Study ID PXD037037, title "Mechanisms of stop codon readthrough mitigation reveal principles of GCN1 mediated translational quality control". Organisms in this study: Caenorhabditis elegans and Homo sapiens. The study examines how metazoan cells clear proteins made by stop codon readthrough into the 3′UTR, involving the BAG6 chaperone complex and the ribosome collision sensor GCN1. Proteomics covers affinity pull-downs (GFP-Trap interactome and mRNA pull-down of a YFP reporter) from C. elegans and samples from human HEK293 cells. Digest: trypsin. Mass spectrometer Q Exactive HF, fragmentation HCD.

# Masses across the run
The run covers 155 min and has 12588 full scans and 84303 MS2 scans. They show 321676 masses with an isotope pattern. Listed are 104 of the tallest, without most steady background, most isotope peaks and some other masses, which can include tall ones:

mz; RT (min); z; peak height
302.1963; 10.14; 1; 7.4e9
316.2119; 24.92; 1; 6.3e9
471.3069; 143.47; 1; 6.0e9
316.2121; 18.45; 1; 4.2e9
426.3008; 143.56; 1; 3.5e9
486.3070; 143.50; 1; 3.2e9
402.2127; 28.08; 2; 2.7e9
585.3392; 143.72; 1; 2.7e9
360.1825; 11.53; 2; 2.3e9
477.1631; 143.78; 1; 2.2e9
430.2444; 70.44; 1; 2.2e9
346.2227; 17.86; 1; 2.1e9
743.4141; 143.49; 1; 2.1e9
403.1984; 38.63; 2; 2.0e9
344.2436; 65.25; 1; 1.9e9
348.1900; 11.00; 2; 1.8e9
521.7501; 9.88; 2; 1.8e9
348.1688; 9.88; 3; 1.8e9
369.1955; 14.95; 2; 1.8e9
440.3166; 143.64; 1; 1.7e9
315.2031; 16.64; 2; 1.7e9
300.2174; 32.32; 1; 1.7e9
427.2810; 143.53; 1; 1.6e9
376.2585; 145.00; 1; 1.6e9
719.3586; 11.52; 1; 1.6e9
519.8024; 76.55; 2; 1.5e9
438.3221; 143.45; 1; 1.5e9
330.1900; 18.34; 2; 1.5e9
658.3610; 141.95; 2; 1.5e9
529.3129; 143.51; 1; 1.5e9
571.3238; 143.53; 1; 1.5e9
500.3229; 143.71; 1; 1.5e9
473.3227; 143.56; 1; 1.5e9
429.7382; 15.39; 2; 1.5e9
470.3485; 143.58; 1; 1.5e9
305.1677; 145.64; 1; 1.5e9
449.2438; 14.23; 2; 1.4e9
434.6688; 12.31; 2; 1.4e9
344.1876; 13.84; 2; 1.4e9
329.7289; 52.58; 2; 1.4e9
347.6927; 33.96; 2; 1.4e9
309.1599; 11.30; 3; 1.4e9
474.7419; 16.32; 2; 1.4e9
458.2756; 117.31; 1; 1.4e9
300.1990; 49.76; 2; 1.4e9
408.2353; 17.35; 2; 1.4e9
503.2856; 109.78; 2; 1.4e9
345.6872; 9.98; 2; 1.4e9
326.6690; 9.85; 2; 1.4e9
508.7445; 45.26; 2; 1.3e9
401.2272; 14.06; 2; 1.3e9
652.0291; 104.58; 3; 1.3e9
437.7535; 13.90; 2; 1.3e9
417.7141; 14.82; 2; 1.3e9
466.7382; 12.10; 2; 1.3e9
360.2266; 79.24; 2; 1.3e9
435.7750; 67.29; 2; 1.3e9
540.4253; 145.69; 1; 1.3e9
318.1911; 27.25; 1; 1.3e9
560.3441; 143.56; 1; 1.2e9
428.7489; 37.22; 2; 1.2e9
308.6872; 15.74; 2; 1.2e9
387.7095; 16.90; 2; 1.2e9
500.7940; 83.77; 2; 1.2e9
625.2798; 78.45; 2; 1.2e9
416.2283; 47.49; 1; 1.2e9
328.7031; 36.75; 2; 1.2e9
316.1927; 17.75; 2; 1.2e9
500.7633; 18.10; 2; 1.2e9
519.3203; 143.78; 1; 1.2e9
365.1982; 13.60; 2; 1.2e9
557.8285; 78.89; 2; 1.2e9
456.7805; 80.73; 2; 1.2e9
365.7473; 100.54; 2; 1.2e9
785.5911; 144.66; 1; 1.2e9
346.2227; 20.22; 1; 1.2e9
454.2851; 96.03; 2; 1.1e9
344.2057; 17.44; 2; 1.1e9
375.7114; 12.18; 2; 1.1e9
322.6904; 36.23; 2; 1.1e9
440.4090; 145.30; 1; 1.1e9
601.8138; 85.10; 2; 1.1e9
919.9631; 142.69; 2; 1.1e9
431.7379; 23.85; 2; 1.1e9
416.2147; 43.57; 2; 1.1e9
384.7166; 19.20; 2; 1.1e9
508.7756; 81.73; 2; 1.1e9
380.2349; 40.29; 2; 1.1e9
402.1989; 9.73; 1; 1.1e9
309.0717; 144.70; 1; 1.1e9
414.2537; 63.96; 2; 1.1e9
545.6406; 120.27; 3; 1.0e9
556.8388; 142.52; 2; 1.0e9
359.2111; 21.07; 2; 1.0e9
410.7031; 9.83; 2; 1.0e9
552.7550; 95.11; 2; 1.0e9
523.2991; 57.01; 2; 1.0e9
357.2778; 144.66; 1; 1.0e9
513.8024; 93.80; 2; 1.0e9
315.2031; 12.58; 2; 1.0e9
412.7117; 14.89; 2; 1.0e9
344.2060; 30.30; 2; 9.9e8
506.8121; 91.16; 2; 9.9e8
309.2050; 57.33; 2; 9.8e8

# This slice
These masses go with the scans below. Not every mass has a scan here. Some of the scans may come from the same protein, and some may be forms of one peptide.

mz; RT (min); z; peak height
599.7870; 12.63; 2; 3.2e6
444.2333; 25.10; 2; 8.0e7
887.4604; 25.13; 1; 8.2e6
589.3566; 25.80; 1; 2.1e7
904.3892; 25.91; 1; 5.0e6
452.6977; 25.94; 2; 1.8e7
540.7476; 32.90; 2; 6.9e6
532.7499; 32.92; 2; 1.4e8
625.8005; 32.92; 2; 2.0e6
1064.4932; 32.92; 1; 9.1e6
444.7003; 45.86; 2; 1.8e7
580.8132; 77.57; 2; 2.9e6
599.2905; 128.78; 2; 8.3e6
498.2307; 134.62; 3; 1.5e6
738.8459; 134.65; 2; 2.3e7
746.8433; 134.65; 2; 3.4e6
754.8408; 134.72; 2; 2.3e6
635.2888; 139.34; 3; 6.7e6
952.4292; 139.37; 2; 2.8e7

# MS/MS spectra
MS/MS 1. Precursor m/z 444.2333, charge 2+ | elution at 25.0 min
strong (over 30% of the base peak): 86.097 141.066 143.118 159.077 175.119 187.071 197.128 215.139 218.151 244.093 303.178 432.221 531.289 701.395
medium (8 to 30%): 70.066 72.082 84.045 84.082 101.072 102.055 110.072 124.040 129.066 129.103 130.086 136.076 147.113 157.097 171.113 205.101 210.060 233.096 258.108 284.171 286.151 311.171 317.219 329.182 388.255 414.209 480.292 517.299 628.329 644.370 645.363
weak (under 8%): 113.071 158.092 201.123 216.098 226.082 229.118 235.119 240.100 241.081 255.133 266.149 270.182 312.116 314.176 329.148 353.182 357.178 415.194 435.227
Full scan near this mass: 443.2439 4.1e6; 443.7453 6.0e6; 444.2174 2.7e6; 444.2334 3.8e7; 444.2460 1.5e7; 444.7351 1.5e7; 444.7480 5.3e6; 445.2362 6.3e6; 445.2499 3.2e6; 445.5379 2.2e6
Best candidate: GEGLVEQR
Probability: 0.99
Labelled peaks:
175.119,y1
303.178,y2
432.221,y3
531.289,y4
266.149,y4++
644.370,y5
701.395,y6
187.071,b2
244.093,b3
357.178,b4
158.092,y1-NH3
286.151,y2-NH3
414.209,y3-H2O
415.194,y3-NH3
314.176,y5-NH3++
226.082,b3-H2O
159.077,a2
216.098,a3
329.182,a4
435.227,p-H2O++
143.118,internal GL-CO
171.113,internal GL
201.123,internal VE-CO
229.118,internal VE
240.100,internal EQ-H2O
258.108,internal EQ
270.182,internal GLV
72.082,imm(V)
84.045,imm(E-H2O)
86.097,imm(L/I)
101.072,imm(Q)
102.055,imm(E)

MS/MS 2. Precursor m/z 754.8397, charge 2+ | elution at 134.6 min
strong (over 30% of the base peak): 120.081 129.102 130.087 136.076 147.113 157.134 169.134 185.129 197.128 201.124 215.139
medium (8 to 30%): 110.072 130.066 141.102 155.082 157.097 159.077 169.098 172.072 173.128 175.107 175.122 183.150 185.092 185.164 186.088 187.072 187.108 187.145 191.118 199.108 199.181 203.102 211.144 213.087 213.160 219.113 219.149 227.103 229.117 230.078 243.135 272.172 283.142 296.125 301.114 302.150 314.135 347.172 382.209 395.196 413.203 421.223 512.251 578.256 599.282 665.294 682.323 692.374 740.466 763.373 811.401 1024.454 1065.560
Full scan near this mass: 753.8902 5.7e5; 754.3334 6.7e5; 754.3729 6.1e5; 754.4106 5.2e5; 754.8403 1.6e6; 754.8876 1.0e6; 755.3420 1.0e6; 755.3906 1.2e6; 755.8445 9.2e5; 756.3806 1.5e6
Best candidate: LANGEFDYSFW[+31.9898]K
Probability: 0.40
Labelled peaks:
147.113,y1
512.251,y3
599.282,y4
185.129,b2
129.102,y1-H2O
130.087,y1-NH3
347.172,y2-H2O
157.134,a2
301.114,internal NGE
120.081,imm(F)
136.076,imm(Y)

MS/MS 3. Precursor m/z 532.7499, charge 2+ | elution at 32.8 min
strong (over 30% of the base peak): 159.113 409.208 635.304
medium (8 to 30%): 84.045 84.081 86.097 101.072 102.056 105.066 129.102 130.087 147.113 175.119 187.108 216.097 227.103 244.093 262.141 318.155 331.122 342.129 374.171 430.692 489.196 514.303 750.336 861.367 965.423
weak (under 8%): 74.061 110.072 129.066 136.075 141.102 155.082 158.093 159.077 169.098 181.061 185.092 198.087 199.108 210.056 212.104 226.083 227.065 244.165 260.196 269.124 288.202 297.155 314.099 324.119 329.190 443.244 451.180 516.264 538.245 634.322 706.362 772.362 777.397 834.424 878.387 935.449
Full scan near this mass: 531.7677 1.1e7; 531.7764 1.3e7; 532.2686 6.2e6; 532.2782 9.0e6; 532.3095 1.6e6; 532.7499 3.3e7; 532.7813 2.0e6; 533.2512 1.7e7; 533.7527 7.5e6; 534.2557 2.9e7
Best candidate: VSQDPEFDK
Probability: 0.99
Labelled peaks:
147.113,y1
262.141,y2
409.208,y3
538.245,y4
635.304,y5
318.155,y5++
750.336,y6
878.387,y7
965.423,y8
187.108,b2
129.102,y1-H2O
130.087,y1-NH3
861.367,y7-NH3
430.692,y7-H2O++
169.098,b2-H2O
297.155,b3-H2O
159.113,a2
198.087,internal SQ-H2O
199.108,internal PE-CO
216.097,internal SQ
227.103,internal PE
244.093,internal QD
324.119,internal DPE-H2O
342.129,internal DPE
374.171,internal PEF
489.196,internal DPEF
84.045,imm(E-H2O)
84.081,imm(K-NH3)
101.072,imm(Q)
102.056,imm(E)

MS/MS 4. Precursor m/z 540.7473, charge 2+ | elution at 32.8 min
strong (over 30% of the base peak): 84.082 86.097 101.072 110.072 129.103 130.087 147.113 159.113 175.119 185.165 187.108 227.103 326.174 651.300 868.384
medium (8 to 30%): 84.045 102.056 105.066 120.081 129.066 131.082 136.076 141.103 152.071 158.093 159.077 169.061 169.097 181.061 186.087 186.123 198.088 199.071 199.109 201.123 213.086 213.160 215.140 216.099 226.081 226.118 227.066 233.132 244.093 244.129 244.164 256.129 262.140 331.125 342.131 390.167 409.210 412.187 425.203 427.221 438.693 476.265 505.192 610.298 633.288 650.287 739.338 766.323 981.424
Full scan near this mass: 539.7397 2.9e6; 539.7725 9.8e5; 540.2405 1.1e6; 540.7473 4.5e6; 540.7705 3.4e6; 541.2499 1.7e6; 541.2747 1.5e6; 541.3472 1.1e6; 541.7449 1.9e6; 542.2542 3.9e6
Compared with scan 3, the neutral mass is about 15.99 Da heavier. The peaks in common include scan 3's b2, y1, y2 and y3. Moved by the same mass: that scan's y5 to 651.300, y6 to 766.323, y8 to 981.424.
Best candidate: VSQDP[+15.9949]EFDK
Probability: 0.70
Labelled peaks:
147.113,y1
262.140,y2
409.210,y3
651.300,y5
766.323,y6
981.424,y8
187.108,b2
129.103,y1-H2O
130.087,y1-NH3
244.129,y2-H2O
633.288,y5-H2O
438.693,y7-H2O++
169.097,b2-H2O
412.187,b4-H2O
159.113,a2
331.125,internal SQD
390.167,internal P[+15.9949]EF
505.192,internal DP[+15.9949]EF
84.045,imm(E-H2O)
84.082,imm(K-NH3)
101.072,imm(Q)
102.056,imm(E)
120.081,imm(F)

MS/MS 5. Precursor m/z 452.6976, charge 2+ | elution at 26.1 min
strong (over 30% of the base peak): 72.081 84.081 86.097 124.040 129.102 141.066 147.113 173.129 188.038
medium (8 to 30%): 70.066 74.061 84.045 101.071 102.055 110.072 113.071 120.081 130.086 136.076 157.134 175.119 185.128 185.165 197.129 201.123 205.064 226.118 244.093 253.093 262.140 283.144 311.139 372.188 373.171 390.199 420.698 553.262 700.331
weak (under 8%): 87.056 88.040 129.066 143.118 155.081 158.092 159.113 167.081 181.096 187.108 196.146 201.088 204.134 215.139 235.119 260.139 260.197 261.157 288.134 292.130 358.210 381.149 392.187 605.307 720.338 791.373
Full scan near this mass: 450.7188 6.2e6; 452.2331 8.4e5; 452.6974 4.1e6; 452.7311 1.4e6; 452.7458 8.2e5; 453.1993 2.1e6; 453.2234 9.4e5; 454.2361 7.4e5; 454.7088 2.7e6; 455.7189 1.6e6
Best candidate: GM[+15.9949]FYQDK
Probability: 0.99
Labelled peaks:
147.113,y1
262.140,y2
390.199,y3
553.262,y4
700.331,y5
205.064,b2
129.102,y1-H2O
130.086,y1-NH3
372.188,y3-H2O
373.171,y3-NH3
141.066,b2-CH4SO
288.134,b3-CH4SO
420.698,p-CH4SO++
84.045,imm(Q-NH3)
84.081,imm(K-NH3)
88.040,imm(D)
101.071,imm(Q)
120.081,imm(F)
136.076,imm(Y)

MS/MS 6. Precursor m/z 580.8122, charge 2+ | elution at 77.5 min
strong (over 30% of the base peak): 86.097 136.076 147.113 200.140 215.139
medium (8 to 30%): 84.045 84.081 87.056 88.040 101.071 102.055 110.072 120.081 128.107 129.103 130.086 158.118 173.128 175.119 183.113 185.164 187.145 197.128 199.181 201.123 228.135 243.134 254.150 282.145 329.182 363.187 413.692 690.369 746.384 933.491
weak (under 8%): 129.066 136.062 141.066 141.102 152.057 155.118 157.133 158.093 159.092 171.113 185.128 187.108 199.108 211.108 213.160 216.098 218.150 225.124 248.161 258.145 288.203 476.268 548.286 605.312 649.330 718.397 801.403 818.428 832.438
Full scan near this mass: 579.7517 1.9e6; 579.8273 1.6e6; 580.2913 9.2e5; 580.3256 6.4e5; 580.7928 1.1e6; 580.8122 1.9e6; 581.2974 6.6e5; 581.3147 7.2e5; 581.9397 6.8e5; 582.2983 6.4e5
Best candidate: NLTNLELSEK
Probability: 0.99
Labelled peaks:
147.113,y1
363.187,y3
476.268,y4
605.312,y5
718.397,y6
832.438,y7
933.491,y8
228.135,b2
329.182,b3
129.103,y1-H2O
130.086,y1-NH3
258.145,y2-H2O
211.108,b2-NH3
87.056,a1
200.140,a2
84.045,imm(E-H2O)
84.081,imm(K-NH3)
86.097,imm(L/I)
102.055,imm(E)

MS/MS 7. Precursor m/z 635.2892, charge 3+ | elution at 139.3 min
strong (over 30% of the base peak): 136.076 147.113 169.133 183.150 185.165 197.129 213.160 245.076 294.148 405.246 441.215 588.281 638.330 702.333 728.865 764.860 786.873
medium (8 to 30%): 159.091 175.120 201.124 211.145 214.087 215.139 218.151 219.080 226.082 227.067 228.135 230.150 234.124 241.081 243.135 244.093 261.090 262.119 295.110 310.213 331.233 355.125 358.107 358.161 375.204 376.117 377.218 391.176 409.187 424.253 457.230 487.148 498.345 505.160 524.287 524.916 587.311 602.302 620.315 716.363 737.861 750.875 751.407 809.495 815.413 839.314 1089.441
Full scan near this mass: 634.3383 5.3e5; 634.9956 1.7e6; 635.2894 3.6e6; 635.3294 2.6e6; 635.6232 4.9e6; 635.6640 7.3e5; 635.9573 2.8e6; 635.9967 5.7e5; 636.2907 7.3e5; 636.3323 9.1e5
Best candidate: VIEDMEENELNFFM[+15.9949]K
Probability: 0.99
Labelled peaks:
147.113,y1
294.148,y2
441.215,y3
702.333,y5
815.413,y6
213.160,b2
457.230,b4
1089.441,b9
230.150,y2-CH4SO
377.218,y3-CH4SO
524.287,y4-CH4SO
638.330,y5-CH4SO
185.165,a2
358.107,internal EDM-H2O
358.161,internal IED
375.204,internal LNF
376.117,internal EDM
409.187,internal NFF
505.160,internal EDME

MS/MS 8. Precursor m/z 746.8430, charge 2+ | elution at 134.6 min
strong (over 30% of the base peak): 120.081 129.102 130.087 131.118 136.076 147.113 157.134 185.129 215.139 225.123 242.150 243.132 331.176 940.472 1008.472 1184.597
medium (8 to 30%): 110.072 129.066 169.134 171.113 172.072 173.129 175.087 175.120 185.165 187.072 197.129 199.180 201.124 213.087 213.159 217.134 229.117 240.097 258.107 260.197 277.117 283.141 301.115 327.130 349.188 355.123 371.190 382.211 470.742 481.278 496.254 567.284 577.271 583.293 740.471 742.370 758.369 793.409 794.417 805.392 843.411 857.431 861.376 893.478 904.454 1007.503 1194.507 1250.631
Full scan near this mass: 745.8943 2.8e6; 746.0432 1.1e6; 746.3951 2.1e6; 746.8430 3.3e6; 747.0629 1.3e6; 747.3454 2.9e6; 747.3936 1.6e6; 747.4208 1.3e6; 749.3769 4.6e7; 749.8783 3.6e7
Best candidate: LANGEFDYSFW[+15.9949]K
Probability: 0.90
Labelled peaks:
147.113,y1
349.188,y2
496.254,y3
583.293,y4
861.376,y6
1194.507,y9
185.129,b2
129.102,y1-H2O
130.087,y1-NH3
331.176,y2-H2O
157.134,a2
301.115,internal NGE
120.081,imm(F)
136.076,imm(Y)

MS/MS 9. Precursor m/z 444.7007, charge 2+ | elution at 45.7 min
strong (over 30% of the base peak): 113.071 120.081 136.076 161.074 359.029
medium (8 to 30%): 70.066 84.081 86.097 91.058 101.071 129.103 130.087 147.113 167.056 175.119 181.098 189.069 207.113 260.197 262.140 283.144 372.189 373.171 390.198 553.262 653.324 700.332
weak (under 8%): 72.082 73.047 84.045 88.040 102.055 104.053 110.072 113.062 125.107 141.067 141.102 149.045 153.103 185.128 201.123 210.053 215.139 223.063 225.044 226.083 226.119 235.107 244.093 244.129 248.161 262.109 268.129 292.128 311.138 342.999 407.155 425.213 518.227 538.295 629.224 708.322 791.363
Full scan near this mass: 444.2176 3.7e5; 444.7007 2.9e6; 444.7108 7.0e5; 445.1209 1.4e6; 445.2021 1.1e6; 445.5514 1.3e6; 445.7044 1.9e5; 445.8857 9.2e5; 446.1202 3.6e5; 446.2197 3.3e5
Compared with scan 5, this peptide measures about 15.99 Da lighter. The peaks in common include scan 5's y1, y2, y3, y4 and y5. Shifted by that mass: that scan's b2 to 189.069.
Best candidate: GMFYQDK
Probability: 0.99
Labelled peaks:
147.113,y1
262.140,y2
390.198,y3
553.262,y4
700.332,y5
189.069,b2
129.103,y1-H2O
130.087,y1-NH3
244.129,y2-H2O
372.189,y3-H2O
373.171,y3-NH3
268.129,y4-H2O++
161.074,a2
407.155,internal YQD
84.045,imm(Q-NH3)
84.081,imm(K-NH3)
88.040,imm(D)
101.071,imm(Q)
104.053,imm(M)
120.081,imm(F)
136.076,imm(Y)

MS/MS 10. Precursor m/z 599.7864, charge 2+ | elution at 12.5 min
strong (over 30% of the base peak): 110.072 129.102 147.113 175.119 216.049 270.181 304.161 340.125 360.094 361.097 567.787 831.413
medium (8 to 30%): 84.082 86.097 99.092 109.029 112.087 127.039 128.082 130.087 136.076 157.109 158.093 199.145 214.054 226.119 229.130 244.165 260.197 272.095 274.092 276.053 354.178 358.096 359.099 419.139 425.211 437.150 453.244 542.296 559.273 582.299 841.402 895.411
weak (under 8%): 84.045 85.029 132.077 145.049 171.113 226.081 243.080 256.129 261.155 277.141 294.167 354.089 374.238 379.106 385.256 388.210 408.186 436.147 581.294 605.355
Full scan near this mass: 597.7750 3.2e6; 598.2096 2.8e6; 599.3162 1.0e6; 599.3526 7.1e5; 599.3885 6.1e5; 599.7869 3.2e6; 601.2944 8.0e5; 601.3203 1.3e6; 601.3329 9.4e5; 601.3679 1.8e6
Best candidate: RHPEIM[+15.9949]DER
Probability: 0.90
Labelled peaks:
175.119,y1
304.161,y2
294.167,b2
895.411,b7
157.109,y1-H2O
158.093,y1-NH3
841.402,y7-CH4SO
277.141,b2-NH3
831.413,b7-CH4SO
567.787,p-CH4SO++
84.045,imm(E-H2O)
86.097,imm(L/I)
110.072,imm(H)
112.087,imm(R-NH3)

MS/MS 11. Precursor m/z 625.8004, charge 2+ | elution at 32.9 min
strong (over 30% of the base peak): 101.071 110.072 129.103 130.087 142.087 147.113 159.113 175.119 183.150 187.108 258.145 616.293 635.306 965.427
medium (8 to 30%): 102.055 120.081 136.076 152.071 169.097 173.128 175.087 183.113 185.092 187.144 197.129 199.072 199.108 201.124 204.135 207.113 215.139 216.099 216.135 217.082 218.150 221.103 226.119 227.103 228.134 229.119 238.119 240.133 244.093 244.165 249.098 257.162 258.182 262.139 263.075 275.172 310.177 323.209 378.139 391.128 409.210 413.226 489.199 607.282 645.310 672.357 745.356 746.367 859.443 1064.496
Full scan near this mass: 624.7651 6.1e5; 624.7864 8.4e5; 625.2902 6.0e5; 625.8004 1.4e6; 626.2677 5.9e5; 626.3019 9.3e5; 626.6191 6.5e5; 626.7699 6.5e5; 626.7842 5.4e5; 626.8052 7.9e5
Relative to scan 3, the neutral mass is about 186.10 Da heavier. Recurring here: scan 3's y1, y2, y3, y5 and y8. Shifted by that mass: scan 3's y7 to 1064.496 (y9 here).
Best candidate: K[+58.0055]VSQDPEFDK
Probability: 0.75
Labelled peaks:
147.113,y1
262.139,y2
409.210,y3
635.306,y5
965.427,y8
1064.496,y9
616.293,b5
129.103,y1-H2O
130.087,y1-NH3
159.113,a1
258.182,a2
489.199,internal DPEF
101.071,imm(Q)
102.055,imm(E)
120.081,imm(F)

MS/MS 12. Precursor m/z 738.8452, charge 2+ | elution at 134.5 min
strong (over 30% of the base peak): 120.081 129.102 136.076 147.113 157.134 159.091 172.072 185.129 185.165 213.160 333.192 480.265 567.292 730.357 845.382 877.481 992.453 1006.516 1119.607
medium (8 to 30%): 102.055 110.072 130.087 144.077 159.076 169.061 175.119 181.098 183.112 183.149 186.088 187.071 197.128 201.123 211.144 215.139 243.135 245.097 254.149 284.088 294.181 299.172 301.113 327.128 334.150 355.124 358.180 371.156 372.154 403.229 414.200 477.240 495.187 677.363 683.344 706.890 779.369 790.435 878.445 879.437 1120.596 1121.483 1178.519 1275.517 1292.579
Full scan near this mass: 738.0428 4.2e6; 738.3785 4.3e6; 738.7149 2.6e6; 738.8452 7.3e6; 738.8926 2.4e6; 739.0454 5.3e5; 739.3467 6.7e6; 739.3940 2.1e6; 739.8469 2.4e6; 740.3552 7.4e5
Relative to scan 8, the neutral mass is about 16.00 Da lighter. Shared peaks include scan 8's b2 and y1. Moved by the same mass: scan 8's y2 to 333.192, y3 to 480.265, y4 to 567.292, y6 to 845.382, y9 to 1178.519.
Best candidate: LANGEFDYSFWK
Probability: 0.99
Labelled peaks:
147.113,y1
333.192,y2
480.265,y3
567.292,y4
730.357,y5
845.382,y6
992.453,y7
1178.519,y9
185.129,b2
299.172,b3
129.102,y1-H2O
130.087,y1-NH3
157.134,a2
144.077,internal NG-CO
159.076,internal GE-CO
169.061,internal GE-H2O
172.072,internal NG
186.088,internal AN
187.071,internal GE
301.113,internal NGE
372.154,internal ANGE
102.055,imm(E)
120.081,imm(F)
136.076,imm(Y)
159.091,imm(W)

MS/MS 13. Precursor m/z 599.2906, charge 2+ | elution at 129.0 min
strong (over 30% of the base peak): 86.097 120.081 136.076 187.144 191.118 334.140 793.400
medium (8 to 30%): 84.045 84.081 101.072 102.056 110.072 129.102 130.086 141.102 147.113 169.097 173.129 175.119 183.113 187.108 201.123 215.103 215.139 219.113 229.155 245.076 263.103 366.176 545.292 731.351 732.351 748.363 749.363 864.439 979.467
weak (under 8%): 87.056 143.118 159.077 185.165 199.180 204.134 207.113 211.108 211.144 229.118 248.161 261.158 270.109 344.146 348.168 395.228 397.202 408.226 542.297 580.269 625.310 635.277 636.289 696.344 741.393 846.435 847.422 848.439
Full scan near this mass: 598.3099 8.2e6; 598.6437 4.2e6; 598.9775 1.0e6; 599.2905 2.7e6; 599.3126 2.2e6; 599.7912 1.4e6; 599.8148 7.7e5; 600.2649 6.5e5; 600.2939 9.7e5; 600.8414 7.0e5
Best candidate: AFDAPATW[+15.9949]FR
Probability: 0.70
Labelled peaks:
175.119,y1
625.310,y4
696.344,y5
793.400,y6
397.202,y6++
864.439,y7
979.467,y8
219.113,b2
334.140,b3
191.118,a2
120.081,imm(F)

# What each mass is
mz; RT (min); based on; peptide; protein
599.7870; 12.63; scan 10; RHPEIM[+15.9949]DER; ndub-10
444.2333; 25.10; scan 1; GEGLVEQR; ndub-10
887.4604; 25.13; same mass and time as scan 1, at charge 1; GEGLVEQR; ndub-10
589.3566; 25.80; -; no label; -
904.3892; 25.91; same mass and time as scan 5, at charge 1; GM[+15.9949]FYQDK; ndub-10
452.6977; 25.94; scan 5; GM[+15.9949]FYQDK; ndub-10
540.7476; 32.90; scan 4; VSQDP[+15.9949]EFDK (uncertain); ndub-10, if the peptide is right
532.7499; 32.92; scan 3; VSQDPEFDK; ndub-10
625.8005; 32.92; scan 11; K[+58.0055]VSQDPEFDK (uncertain); ndub-10, if the peptide is right
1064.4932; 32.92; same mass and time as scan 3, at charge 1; VSQDPEFDK; ndub-10
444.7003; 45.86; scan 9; GMFYQDK; ndub-10
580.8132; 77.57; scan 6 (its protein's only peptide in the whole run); NLTNLELSEK; C05C12.4 (rests on one peptide)
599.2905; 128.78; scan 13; AFDAPATW[+15.9949]FR (uncertain); ndub-10, if the peptide is right
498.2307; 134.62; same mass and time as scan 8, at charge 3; LANGEFDYSFW[+15.9949]K; ndub-10
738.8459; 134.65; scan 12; LANGEFDYSFWK; ndub-10
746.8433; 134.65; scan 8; LANGEFDYSFW[+15.9949]K; ndub-10
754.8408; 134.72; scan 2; LANGEFDYSFW[+31.9898]K (only a guess); ndub-10, if the peptide is right
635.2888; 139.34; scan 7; VIEDMEENELNFFM[+15.9949]K; ndub-10
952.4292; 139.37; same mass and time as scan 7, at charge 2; VIEDMEENELNFFM[+15.9949]K; ndub-10

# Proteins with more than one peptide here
- Scans 1, 3, 5, 7, 8, 9, 10 and 12: 6 peptides of NADH dehydrogenase [ubiquinone] 1 beta subcomplex subunit 10 (ndub-10, Q93831). These scans cover residues 2-9, 131-145, 171-179, 190-201, 203-209 and 241-249 of its 260 residues. Scans 2, 4, 11 and 13 may belong here too.